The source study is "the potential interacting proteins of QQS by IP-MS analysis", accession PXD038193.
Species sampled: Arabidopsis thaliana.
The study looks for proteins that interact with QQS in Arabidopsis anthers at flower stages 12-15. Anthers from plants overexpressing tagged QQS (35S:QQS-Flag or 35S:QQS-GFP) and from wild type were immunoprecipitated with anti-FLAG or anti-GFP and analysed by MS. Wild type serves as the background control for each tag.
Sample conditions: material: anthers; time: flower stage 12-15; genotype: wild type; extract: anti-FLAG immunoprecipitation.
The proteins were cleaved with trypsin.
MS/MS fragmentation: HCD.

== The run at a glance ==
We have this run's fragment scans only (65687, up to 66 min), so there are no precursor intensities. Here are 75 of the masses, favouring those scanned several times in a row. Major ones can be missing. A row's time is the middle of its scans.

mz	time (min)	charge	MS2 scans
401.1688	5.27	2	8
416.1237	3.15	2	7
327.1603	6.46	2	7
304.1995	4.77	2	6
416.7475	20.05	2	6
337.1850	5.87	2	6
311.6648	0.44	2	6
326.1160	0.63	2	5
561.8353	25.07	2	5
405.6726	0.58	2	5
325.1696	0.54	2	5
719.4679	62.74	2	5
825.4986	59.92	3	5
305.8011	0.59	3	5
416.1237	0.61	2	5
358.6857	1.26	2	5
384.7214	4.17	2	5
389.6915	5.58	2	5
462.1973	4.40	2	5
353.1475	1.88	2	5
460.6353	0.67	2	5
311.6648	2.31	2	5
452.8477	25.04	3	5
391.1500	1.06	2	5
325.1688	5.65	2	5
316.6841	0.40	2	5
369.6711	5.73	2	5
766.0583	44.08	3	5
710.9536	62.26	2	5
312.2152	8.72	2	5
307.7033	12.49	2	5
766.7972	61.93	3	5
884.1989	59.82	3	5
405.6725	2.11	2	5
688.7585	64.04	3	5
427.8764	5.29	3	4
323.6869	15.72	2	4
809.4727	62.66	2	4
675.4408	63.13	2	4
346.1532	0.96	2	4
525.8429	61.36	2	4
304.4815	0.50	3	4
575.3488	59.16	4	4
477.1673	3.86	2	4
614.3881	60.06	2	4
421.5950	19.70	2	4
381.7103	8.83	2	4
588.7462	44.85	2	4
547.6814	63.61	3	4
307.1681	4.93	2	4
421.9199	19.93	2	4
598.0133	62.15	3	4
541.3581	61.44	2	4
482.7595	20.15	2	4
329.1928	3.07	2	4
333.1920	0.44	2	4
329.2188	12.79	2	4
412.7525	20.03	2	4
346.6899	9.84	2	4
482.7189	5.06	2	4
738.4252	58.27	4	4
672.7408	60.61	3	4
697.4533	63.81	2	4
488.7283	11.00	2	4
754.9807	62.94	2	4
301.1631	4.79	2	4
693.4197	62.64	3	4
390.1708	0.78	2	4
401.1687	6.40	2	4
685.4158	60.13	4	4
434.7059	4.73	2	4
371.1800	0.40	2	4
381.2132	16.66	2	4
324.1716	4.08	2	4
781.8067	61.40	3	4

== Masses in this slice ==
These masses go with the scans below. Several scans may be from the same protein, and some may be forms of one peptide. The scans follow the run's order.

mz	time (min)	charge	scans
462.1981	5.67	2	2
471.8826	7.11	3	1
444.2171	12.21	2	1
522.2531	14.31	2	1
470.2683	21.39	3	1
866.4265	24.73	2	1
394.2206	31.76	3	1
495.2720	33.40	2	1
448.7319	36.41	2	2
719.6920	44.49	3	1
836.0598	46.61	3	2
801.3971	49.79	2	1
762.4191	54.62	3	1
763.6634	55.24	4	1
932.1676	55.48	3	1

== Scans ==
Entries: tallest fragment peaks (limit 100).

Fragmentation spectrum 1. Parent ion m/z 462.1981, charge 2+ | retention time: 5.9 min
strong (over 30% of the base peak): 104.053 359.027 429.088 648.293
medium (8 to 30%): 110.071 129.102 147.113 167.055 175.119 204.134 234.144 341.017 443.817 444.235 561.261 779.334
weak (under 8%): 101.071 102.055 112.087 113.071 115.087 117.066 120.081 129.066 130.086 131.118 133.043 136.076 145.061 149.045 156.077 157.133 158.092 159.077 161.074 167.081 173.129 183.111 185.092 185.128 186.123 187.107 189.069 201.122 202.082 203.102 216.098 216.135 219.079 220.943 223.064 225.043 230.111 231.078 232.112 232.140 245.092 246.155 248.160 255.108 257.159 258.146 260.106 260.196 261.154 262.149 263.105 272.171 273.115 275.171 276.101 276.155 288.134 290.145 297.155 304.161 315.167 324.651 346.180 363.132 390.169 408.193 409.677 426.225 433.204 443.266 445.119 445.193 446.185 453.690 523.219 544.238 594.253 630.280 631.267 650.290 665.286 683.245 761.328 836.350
Peak annotations:
* 101.071 = imm(Q)
* 102.055 = imm(E)
* 104.053 = imm(M)
* 112.087 = imm(R-NH3)
* 117.066 = a2
* 145.061 = b2
* 158.092 = y1-NH3
* 175.119 = y1
* 276.101 = b3
* 304.161 = y2
* 324.651 = y5++
* 363.132 = b4
* 390.169 = y6++
* 409.677 = y7-H2O++
* 433.204 = y3
* 544.238 = y4-NH3
* 561.261 = y4
* 630.280 = y5-H2O
* 631.267 = y5-NH3
* 648.293 = y5
* 761.328 = y6-H2O
* 779.334 = y6
* 836.350 = y7
Top candidate: SGMSQEER
Assignment confidence: very strong
Other possibilities: n/a
Protein: DEAD-box ATP-dependent RNA helicase 56 (RH56, Q9LFN6) (or a close relative)

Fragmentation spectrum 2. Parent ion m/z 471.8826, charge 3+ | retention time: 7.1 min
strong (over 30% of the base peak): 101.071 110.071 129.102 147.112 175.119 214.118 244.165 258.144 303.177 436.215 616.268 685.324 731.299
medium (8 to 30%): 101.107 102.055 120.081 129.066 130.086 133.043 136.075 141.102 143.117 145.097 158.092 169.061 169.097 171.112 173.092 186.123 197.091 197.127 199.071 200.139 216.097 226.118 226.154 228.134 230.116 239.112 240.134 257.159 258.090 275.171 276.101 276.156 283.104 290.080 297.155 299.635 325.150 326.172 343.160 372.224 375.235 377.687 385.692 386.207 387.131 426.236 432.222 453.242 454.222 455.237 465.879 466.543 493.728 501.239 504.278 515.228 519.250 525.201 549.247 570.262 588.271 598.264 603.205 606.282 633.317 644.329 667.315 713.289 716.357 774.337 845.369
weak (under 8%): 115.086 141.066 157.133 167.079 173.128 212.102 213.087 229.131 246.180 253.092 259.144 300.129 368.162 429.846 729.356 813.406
Peak annotations:
* 101.071 = a1
* 102.055 = imm(E)
* 110.071 = imm(H)
* 158.092 = a2
* 169.061 = b2-NH3
* 175.119 = y1
* 283.104 = b3-NH3
* 300.129 = b3
* 375.235 = y3
* 385.692 = y6++
* 436.215 = y7++
* 465.879 = parent-H2O+++
* 493.728 = y8++
* 504.278 = y4
* 525.201 = b5-H2O
* 549.247 = y9-NH3++
* 633.317 = y5
Top candidate: QGNQDTHEEVTR
Assignment confidence: very strong
Other possibilities: n/a
Protein: Protein TONNEAU 1a (TON1A, Q9FQ25)

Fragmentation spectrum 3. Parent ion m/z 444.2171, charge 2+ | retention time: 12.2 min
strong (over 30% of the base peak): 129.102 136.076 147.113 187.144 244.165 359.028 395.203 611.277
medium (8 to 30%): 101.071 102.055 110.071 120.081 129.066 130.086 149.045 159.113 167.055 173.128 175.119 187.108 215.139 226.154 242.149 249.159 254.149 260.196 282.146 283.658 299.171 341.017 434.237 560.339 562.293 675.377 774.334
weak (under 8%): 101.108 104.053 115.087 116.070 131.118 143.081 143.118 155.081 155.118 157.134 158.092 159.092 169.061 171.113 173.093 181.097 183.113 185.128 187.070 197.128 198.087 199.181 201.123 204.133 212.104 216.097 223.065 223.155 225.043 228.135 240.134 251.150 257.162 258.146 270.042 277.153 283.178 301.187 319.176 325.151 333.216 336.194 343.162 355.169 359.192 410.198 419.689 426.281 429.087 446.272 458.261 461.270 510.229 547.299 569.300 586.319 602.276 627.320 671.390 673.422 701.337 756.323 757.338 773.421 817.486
Peak annotations:
* 136.076 = imm(Y)
* 158.092 = y1-NH3
* 175.119 = y1
* 249.159 = a2
* 277.153 = b2
* 395.203 = y3
* 510.229 = y4
* 611.277 = y5
* 756.323 = y6-H2O
* 774.334 = y6
Top candidate: IYTDYGR
Assignment confidence: strong
Other possibilities: n/a
Protein: DNA-directed RNA polymerase II subunit 2 (NRPB2, P38420)

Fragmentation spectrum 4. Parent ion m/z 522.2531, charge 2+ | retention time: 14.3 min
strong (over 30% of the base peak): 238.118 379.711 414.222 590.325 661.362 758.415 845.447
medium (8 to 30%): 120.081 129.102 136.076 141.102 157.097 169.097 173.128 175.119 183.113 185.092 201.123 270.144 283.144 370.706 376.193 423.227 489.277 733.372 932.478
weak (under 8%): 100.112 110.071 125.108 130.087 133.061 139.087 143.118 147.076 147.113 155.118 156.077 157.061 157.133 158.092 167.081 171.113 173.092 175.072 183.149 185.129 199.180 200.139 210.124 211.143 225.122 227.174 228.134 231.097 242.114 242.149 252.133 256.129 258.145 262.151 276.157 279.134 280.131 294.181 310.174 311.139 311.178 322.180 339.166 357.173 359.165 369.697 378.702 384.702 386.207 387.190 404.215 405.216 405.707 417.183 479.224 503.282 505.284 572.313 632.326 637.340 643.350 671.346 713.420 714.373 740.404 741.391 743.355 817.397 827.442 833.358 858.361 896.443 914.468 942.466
Peak annotations:
* 120.081 = imm(F)
* 129.102 = y1-H2O
* 130.087 = y1-NH3
* 136.076 = imm(Y)
* 147.113 = y1
* 258.145 = y2-H2O
* 276.157 = y2
* 283.144 = a2
* 311.139 = b2
* 386.207 = y3-H2O
* 387.190 = y3-NH3
* 404.215 = y3
* 503.282 = y4
* 632.326 = y5
* 733.372 = y6
* 896.443 = y7
Top candidate: FYTEVQEK
Assignment confidence: strong
Other possibilities: n/a
Protein: (DL)-glycerol-3-phosphatase 1, mitochondrial (GPP1, F4JTE7)

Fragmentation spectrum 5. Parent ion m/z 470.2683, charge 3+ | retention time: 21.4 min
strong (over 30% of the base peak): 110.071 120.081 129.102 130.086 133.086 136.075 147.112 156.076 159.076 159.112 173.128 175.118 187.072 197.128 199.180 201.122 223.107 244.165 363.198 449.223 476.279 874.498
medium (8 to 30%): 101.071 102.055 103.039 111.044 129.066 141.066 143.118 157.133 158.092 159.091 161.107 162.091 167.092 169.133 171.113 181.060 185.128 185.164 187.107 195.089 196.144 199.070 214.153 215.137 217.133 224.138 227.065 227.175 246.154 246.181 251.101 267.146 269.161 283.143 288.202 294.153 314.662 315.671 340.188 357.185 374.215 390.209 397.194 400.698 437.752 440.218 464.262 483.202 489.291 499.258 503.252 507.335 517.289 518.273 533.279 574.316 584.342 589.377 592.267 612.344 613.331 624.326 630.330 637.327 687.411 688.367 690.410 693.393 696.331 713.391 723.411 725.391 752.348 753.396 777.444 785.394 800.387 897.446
Peak annotations:
* 101.071 = a1
* 110.071 = imm(H)
* 158.092 = y1-NH3
* 175.118 = y1
* 214.153 = a2
* 224.138 = b2-H2O
* 363.198 = y3
* 437.752 = y8++
* 464.262 = parent-H2O+++
* 476.279 = y4
* 517.289 = b5-H2O
* 518.273 = b5-NH3
* 574.316 = b11++
* 690.410 = y6
* 777.444 = y7
* 874.498 = y8
Top candidate: QIVGHPSTILTSR
Assignment confidence: very strong
Other possibilities: n/a
Protein: Carbon catabolite repressor protein 4 homolog 2 (CCR4-2, Q9M2F8)

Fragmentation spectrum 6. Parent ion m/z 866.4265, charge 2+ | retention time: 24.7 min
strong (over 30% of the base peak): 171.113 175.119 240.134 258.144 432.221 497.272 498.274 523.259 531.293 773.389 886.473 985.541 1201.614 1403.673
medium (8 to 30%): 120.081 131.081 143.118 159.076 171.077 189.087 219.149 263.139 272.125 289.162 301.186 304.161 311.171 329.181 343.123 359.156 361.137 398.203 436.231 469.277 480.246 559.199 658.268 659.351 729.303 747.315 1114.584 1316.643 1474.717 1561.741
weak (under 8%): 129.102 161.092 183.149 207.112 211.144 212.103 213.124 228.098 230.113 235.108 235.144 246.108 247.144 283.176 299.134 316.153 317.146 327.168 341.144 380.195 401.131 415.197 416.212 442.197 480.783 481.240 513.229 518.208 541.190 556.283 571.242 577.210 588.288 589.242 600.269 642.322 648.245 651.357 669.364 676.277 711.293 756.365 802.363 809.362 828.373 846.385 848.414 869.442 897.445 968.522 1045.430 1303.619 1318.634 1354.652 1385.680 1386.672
Peak annotations:
* 131.081 = internal-AS-CO
* 143.118 = a2
* 159.076 = internal-AS
* 171.113 = b2
* 175.119 = y1
* 212.103 = internal-ASA-H2O
* 228.098 = internal-SAS-H2O
* 230.113 = internal-ASA
* 240.134 = b3-H2O
* 246.108 = internal-SAS
* 258.144 = b3
* 301.186 = a4
* 304.161 = y2
* 311.171 = b4-H2O
* 316.153 = internal-SEV
* 317.146 = internal-ASAS
* 329.181 = b4
* 361.137 = internal-SASD
* 398.203 = b5-H2O
* 415.197 = y3-NH3
* 416.212 = b5
* 432.221 = y3
* 513.229 = b6-H2O
* 531.293 = y4
* 642.322 = y5-NH3
* 659.351 = y5
* 729.303 = b8-H2O
* 747.315 = b8
* 756.365 = y6-NH3
* 773.389 = y6
* 828.373 = b9-H2O
* 846.385 = b9
* 869.442 = y7-NH3
* 886.473 = y7
* 968.522 = y8-NH3
* 985.541 = y8
* 1114.584 = y9
* 1201.614 = y10
* 1316.643 = y11
* 1403.673 = y12
* 1474.717 = y13
* 1561.741 = y14
Top candidate: VASASDSEVLNQVQER
Assignment confidence: very strong
Other possibilities: n/a
Protein: DEAD-box ATP-dependent RNA helicase 56 (RH56, Q9LFN6) (or a close relative)

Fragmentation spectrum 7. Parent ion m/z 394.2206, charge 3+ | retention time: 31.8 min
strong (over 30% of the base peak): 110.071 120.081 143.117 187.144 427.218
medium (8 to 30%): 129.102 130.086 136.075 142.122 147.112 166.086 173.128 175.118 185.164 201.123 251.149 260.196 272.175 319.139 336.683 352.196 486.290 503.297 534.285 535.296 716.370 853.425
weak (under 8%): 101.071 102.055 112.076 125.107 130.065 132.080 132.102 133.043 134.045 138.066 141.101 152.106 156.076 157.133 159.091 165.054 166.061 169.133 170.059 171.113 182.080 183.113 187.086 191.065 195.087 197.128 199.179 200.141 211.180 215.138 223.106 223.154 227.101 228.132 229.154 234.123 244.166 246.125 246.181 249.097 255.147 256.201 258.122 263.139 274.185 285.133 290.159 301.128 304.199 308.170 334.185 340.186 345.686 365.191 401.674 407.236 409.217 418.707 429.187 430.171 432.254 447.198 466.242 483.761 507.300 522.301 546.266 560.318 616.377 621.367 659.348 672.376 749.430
Peak annotations:
* 101.071 = imm(Q)
* 110.071 = imm(H)
* 136.075 = imm(Y)
* 182.080 = y1
* 187.144 = a2
* 197.128 = b2-H2O
* 215.138 = b2
* 301.128 = y2-H2O
* 308.170 = internal-LHG
* 319.139 = y2
* 334.185 = internal-TLH-H2O
* 352.196 = internal-TLH
* 365.191 = internal-VQH
* 407.236 = internal-HGLV
* 409.217 = internal-TLHG
* 418.707 = y7-NH3++
* 427.218 = y7++
* 429.187 = y3-H2O
* 430.171 = y3-NH3
* 447.198 = y3
* 483.761 = y8++
* 522.301 = b5
* 534.285 = y9++
* 546.266 = y4
* 659.348 = y5
* 716.370 = y6
* 853.425 = y7
Top candidate: LTLHGLVQHY
Assignment confidence: very strong
Other possibilities: n/a
Protein: DEAD-box ATP-dependent RNA helicase 56 (RH56, Q9LFN6) (or a close relative)

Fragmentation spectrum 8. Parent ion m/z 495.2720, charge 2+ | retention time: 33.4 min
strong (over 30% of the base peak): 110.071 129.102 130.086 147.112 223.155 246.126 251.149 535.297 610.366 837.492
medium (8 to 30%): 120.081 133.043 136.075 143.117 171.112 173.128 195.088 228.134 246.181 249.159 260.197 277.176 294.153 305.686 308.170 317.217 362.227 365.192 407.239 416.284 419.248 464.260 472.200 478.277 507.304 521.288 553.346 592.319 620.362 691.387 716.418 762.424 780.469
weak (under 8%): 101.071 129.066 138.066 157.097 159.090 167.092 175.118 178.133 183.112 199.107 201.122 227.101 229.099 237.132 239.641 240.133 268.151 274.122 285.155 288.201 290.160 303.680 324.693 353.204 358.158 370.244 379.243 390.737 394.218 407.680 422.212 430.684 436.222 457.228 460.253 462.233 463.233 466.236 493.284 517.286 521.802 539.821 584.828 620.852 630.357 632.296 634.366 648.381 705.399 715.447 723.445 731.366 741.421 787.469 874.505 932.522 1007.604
Peak annotations:
* 129.102 = y1-H2O
* 130.086 = y1-NH3
* 133.043 = a1
* 147.112 = y1
* 246.126 = a2
* 260.197 = y2
* 274.122 = b2
* 716.418 = y6
Top candidate: C[Carbamidomethyl]LDELVLK
Assignment confidence: moderate
Other possibilities: n/a
Protein: Molybdopterin synthase sulfur carrier subunit (At4g10100, Q9S7A3), if the peptide is right
Apparently also in the isolation window: HLGVAGLGGLGHVAVK (3+, m/z 495.63): y2 246.181, b2 251.149, b3 308.170, y3 317.217, b4 407.239, y4 416.284, b5 478.277, b6 535.297, y5 553.346, y6 610.366, b7 648.381, b9 762.424, y8 780.469, y9 837.492, y11 1007.604

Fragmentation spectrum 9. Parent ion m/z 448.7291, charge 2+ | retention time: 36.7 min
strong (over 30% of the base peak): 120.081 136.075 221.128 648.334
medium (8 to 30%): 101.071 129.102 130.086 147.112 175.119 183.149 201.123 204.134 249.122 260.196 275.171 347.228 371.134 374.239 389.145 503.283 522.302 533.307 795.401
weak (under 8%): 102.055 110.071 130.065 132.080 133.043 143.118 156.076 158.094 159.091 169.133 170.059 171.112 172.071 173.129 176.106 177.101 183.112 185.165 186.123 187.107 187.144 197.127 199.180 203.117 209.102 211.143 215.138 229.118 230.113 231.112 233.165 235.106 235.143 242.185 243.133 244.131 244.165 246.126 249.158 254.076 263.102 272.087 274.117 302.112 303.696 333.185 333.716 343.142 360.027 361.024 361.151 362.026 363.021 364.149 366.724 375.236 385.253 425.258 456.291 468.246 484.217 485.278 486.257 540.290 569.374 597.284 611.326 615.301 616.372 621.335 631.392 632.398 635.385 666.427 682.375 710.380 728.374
Peak annotations:
* 120.081 = imm(F)
* 129.102 = y1-H2O
* 130.086 = y1-NH3
* 147.112 = y1
* 159.091 = imm(W)
* 221.128 = a2
* 231.112 = b2-H2O
* 242.185 = y2-H2O
* 249.122 = b2
* 260.196 = y2
* 347.228 = y3
* 364.149 = b3
* 371.134 = internal-DWS-H2O
* 389.145 = internal-DWS
* 533.307 = y4
* 648.334 = y5
* 795.401 = y6
Top candidate: TFDWSLK
Assignment confidence: very strong
Other possibilities: n/a
Protein: (DL)-glycerol-3-phosphatase 1, mitochondrial (GPP1, F4JTE7)

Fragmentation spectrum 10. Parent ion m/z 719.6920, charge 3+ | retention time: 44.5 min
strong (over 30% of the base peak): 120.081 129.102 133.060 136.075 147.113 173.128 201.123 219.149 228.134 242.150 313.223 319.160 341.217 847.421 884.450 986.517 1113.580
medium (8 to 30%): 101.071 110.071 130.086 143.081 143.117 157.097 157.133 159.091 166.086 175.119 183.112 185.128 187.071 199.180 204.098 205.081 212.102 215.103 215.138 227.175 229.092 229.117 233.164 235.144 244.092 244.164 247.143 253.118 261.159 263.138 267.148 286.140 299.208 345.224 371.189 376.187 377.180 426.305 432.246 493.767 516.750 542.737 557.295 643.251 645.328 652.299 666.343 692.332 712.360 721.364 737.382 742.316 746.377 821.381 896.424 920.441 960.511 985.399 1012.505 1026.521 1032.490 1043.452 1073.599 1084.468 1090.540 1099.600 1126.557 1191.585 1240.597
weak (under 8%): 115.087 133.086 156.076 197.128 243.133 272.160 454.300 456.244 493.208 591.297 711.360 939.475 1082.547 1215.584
Peak annotations:
* 101.071 = imm(Q)
* 110.071 = imm(H)
* 175.119 = y1
* 345.224 = y3
* 493.208 = b9++
* 542.737 = b10++
* 643.251 = b6
* 645.328 = y6
* 742.316 = b7
* 746.377 = y7
* 847.421 = y8
* 960.511 = y9
* 985.399 = b9
* 1073.599 = y10
* 1084.468 = b10
Top candidate: HSETGMVDQVLLTTNADGLR
Assignment confidence: strong
Other possibilities: n/a
Protein: DNA-directed RNA polymerase II subunit 2 (NRPB2, P38420)

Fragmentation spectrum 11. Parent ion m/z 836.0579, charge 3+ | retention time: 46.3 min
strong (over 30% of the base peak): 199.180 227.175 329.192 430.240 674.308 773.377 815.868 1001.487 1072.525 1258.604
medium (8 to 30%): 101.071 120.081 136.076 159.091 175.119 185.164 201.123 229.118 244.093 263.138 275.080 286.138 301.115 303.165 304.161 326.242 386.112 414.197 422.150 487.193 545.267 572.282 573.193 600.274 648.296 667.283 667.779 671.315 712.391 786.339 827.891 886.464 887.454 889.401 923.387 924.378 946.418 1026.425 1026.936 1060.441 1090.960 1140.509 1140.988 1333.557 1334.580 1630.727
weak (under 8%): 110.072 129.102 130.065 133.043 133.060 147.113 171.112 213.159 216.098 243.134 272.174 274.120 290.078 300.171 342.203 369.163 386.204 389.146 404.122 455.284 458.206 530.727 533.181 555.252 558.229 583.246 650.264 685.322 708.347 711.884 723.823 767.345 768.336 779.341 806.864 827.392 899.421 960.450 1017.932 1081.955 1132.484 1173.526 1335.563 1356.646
Compared with scan 1, this peptide measures about 1582.77 Da heavier. Shared peaks include that scan's y1, y2, y5 and y6.
Peak annotations:
* 101.071 = imm(Q)
* 110.072 = imm(H)
* 120.081 = imm(F)
* 133.043 = imm(C(cam))
* 175.119 = y1
* 199.180 = a2
* 227.175 = b2
* 304.161 = y2
* 326.242 = b3
* 342.203 = internal-LVE
* 386.112 = internal-EC[Carbamidomethyl]N-H2O
* 389.146 = internal-VEC[Carbamidomethyl]
* 404.122 = internal-EC[Carbamidomethyl]N
* 422.150 = internal-C[Carbamidomethyl]NF
* 455.284 = b4
* 458.206 = internal-PSIC[Carbamidomethyl]
* 530.727 = y9++
* 648.296 = y5
* 667.283 = y11++
* 667.779 = y11++ isotope
* 708.347 = internal-PSIC[Carbamidomethyl]IH
* 723.823 = y12++
* 767.345 = y13++
* 779.341 = y6
* 806.864 = y14-H2O++
* 815.868 = y14++
* 827.392 = b14-NH3++
* 827.891 = b14-NH3++ isotope
* 889.401 = y15++
* 923.387 = y8
* 946.418 = y16++
* 1017.932 = y17-NH3++
* 1026.425 = y17++
* 1026.936 = y17++ isotope
* 1060.441 = y9
* 1081.955 = y18-H2O++
* 1090.960 = y18++
* 1173.526 = y10
* 1333.557 = y11
* 1630.727 = y14
Top candidate: LLVEC[Carbamidomethyl]NFPSIC[Carbamidomethyl]IHSGMSQEER
Assignment confidence: very strong
Other possibilities: n/a
Protein: DEAD-box ATP-dependent RNA helicase 56 (RH56, Q9LFN6) (or a close relative)

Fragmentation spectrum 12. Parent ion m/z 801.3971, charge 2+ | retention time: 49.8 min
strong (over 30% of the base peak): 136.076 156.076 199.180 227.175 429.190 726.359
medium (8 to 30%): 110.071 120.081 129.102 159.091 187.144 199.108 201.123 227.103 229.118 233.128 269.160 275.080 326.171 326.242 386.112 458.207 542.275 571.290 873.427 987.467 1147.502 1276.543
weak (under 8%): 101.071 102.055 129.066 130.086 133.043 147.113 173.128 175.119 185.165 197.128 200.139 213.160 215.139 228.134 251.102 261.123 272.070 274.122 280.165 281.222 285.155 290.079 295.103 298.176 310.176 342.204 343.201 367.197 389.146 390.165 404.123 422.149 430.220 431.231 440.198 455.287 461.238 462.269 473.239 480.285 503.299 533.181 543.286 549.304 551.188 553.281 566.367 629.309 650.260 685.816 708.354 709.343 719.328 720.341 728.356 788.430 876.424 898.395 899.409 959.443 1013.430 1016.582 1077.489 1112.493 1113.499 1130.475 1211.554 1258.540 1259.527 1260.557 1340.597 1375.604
Against scan 11, the neutral mass is about 904.37 Da lighter. Shared peaks include scan 11's b2, b3 and b4. Shifted by that mass: scan 11's y10 to 269.160 (y2 here), y11 to 429.190 (y3 here), y14 to 726.359 (y6 here).
Peak annotations:
* 102.055 = imm(E)
* 110.071 = imm(H)
* 120.081 = imm(F)
* 133.043 = imm(C(cam))
* 156.076 = y1
* 173.128 = internal-SI-CO
* 185.165 = internal-LV-CO
* 199.180 = a2
* 201.123 = internal-SI
* 213.160 = internal-LV
* 227.175 = b2
* 229.118 = internal-VE
* 269.160 = y2
* 272.070 = internal-EC[Carbamidomethyl]-H2O
* 274.122 = internal-IC[Carbamidomethyl]
* 275.080 = internal-C[Carbamidomethyl]N
* 280.165 = internal-PSI-H2O
* 290.079 = internal-EC[Carbamidomethyl]
* 298.176 = internal-PSI
* 326.242 = b3
* 342.204 = internal-LVE
* 386.112 = internal-EC[Carbamidomethyl]N-H2O
* 389.146 = internal-VEC[Carbamidomethyl]
* 404.123 = internal-EC[Carbamidomethyl]N
* 422.149 = internal-C[Carbamidomethyl]NF
* 429.190 = y3
* 455.287 = b4
* 458.207 = internal-PSIC[Carbamidomethyl]
* 542.275 = y4
* 551.188 = internal-EC[Carbamidomethyl]NF
* 571.290 = internal-PSIC[Carbamidomethyl]I
* 629.309 = y5
* 708.354 = y6-H2O
* 726.359 = y6
* 873.427 = y7
* 876.424 = b7
* 987.467 = y8
* 1130.475 = y9-NH3
* 1147.502 = y9
* 1258.540 = y10-H2O
* 1259.527 = y10-NH3
* 1276.543 = y10
* 1375.604 = y11
Top candidate: LLVEC[Carbamidomethyl]NFPSIC[Carbamidomethyl]IH
Assignment confidence: very strong
Other possibilities: n/a
Protein: DEAD-box ATP-dependent RNA helicase 56 (RH56, Q9LFN6) (or a close relative)

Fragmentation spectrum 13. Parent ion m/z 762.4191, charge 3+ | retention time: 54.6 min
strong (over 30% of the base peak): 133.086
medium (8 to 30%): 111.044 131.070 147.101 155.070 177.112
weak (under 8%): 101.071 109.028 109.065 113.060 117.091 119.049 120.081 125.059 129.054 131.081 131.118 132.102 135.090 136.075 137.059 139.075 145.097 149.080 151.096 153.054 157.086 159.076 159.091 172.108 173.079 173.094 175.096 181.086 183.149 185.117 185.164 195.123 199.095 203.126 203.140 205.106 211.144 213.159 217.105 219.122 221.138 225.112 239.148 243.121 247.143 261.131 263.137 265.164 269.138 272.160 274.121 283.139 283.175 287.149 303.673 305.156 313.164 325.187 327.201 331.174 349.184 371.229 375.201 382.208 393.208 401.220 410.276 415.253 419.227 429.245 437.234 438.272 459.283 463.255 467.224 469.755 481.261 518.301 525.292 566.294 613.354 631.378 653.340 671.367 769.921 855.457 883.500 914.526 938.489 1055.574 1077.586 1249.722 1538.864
Peak annotations:
* 101.071 = imm(Q)
* 120.081 = imm(F)
* 132.102 = y1
* 145.097 = a2
* 173.094 = b2
* 203.140 = y2
* 272.160 = b3
* 371.229 = y4-H2O
* 401.220 = b4-H2O
* 419.227 = b4
* 518.301 = b5
* 631.378 = b6
* 671.367 = y7
* 855.457 = y9
* 914.526 = b9-H2O
Top candidate: TAVFVLSTLQQIEPSPGQVSAL
Assignment confidence: strong
Other possibilities: n/a
Protein: DEAD-box ATP-dependent RNA helicase 56 (RH56, Q9LFN6)

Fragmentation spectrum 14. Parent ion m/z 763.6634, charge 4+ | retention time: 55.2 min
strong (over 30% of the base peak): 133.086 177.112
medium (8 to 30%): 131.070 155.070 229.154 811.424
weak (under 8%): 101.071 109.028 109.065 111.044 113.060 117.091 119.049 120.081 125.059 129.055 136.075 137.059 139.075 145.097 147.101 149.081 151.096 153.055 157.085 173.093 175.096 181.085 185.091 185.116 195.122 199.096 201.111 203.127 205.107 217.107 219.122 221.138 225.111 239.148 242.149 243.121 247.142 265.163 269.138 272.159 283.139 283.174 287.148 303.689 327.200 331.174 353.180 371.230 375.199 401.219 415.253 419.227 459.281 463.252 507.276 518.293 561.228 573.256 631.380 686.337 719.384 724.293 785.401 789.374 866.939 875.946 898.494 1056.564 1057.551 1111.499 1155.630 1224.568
Against scan 13, this peptide measures about 766.39 Da heavier. Recurring here: scan 13's b2, b3, b4, b5 and b6. Shifted by that mass: that scan's y1 to 898.494 (y7 here).
Peak annotations:
* 101.071 = imm(Q)
* 120.081 = imm(F)
* 145.097 = a2
* 173.093 = b2
* 272.159 = b3
* 401.219 = b4-H2O
* 419.227 = b4
* 518.293 = b5
* 573.256 = y4
* 631.380 = b6
* 686.337 = y5
* 719.384 = y13++
* 785.401 = y6
* 811.424 = y15++
* 866.939 = y16-H2O++
* 875.946 = y16++
* 898.494 = y7
* 1056.564 = y9
* 1155.630 = y10
Top candidate: TAVFVLSTLQQIEPSPGQVSALVLC[Carbamidomethyl]HTR
Assignment confidence: strong
Other possibilities: n/a
Protein: DEAD-box ATP-dependent RNA helicase 56 (RH56, Q9LFN6)

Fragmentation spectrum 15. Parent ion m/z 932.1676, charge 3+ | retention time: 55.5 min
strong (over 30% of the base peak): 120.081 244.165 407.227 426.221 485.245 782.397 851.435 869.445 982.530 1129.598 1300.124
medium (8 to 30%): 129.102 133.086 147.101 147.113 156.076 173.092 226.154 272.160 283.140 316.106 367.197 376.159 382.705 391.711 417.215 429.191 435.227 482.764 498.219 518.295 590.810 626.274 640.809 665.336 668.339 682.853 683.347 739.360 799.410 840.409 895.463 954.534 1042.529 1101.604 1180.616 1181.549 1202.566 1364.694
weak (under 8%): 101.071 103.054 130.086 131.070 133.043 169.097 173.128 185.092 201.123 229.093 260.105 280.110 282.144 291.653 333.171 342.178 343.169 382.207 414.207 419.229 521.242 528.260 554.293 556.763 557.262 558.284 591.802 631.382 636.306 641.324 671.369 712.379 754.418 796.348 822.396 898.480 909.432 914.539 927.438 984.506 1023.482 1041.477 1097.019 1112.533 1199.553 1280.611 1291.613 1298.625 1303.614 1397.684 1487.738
Against scan 14, the neutral mass is about 257.14 Da lighter. Recurring here: scan 14's b2, b3, b4, b5 and b6. Shifted by that mass: that scan's y4 to 316.106 (y2 here), y5 to 429.191 (y3 here), y6 to 528.260 (y4 here), y9 to 799.410 (y7 here), y10 to 898.480 (y8 here).
Peak annotations:
* 101.071 = imm(Q)
* 120.081 = imm(F)
* 133.043 = imm(C(cam))
* 156.076 = y1
* 173.092 = b2
* 244.165 = a3
* 272.160 = b3
* 282.144 = internal-PSP
* 283.140 = internal-PGQ
* 316.106 = y2
* 382.207 = internal-PGQV
* 419.229 = b4
* 429.191 = y3
* 518.295 = b5
* 528.260 = y4
* 590.810 = y11++
* 631.382 = b6
* 682.853 = y13++
* 712.379 = y6
* 799.410 = y7
* 898.480 = y8
* 914.539 = b9-H2O
* 1180.616 = y11
* 1364.694 = y13
Top candidate: TAVFVLSTLQQIEPSPGQVSALVLC[Carbamidomethyl]H
Assignment confidence: very strong
Other possibilities: n/a
Protein: DEAD-box ATP-dependent RNA helicase 56 (RH56, Q9LFN6)

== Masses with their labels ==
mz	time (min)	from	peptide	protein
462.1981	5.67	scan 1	SGMSQEER	RH56 (or a close relative)
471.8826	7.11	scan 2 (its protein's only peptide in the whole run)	QGNQDTHEEVTR	TON1A (rests on one peptide)
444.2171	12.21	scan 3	IYTDYGR	NRPB2
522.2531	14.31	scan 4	FYTEVQEK	GPP1
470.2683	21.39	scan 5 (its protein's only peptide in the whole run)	QIVGHPSTILTSR	CCR4-2 (rests on one peptide)
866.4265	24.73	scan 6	VASASDSEVLNQVQER	RH56 (or a close relative)
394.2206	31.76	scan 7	LTLHGLVQHY	RH56 (or a close relative)
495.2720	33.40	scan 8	C[Carbamidomethyl]LDELVLK (uncertain)	At4g10100, if the peptide is right
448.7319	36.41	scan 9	TFDWSLK	GPP1
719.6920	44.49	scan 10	HSETGMVDQVLLTTNADGLR	NRPB2
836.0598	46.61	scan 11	LLVEC[Carbamidomethyl]NFPSIC[Carbamidomethyl]IHSGMSQEER	RH56 (or a close relative)
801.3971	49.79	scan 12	LLVEC[Carbamidomethyl]NFPSIC[Carbamidomethyl]IH	RH56 (or a close relative)
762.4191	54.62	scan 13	TAVFVLSTLQQIEPSPGQVSAL	RH56
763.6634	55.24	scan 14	TAVFVLSTLQQIEPSPGQVSALVLC[Carbamidomethyl]HTR	RH56
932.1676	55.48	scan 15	TAVFVLSTLQQIEPSPGQVSALVLC[Carbamidomethyl]H	RH56

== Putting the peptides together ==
- Scans 1, 6, 7, 11, 12, 13, 14 and 15: 8 peptides of DEAD-box ATP-dependent RNA helicase 56 (RH56, Q9LFN6). These scans cover residues 97-124, 258-267, 307-327 and 392-407 of its 427 residues. 5 of the peptides could also come from a close relative.
- Scans 3 and 10: 2 peptides of DNA-directed RNA polymerase II subunit 2 (NRPB2, P38420). These scans cover residues 617-623 and 904-923 of its 1188 residues.
- Scans 4 and 9: 2 peptides of (DL)-glycerol-3-phosphatase 1, mitochondrial (GPP1, F4JTE7). These scans cover residues 88-95 and 103-109 of its 298 residues.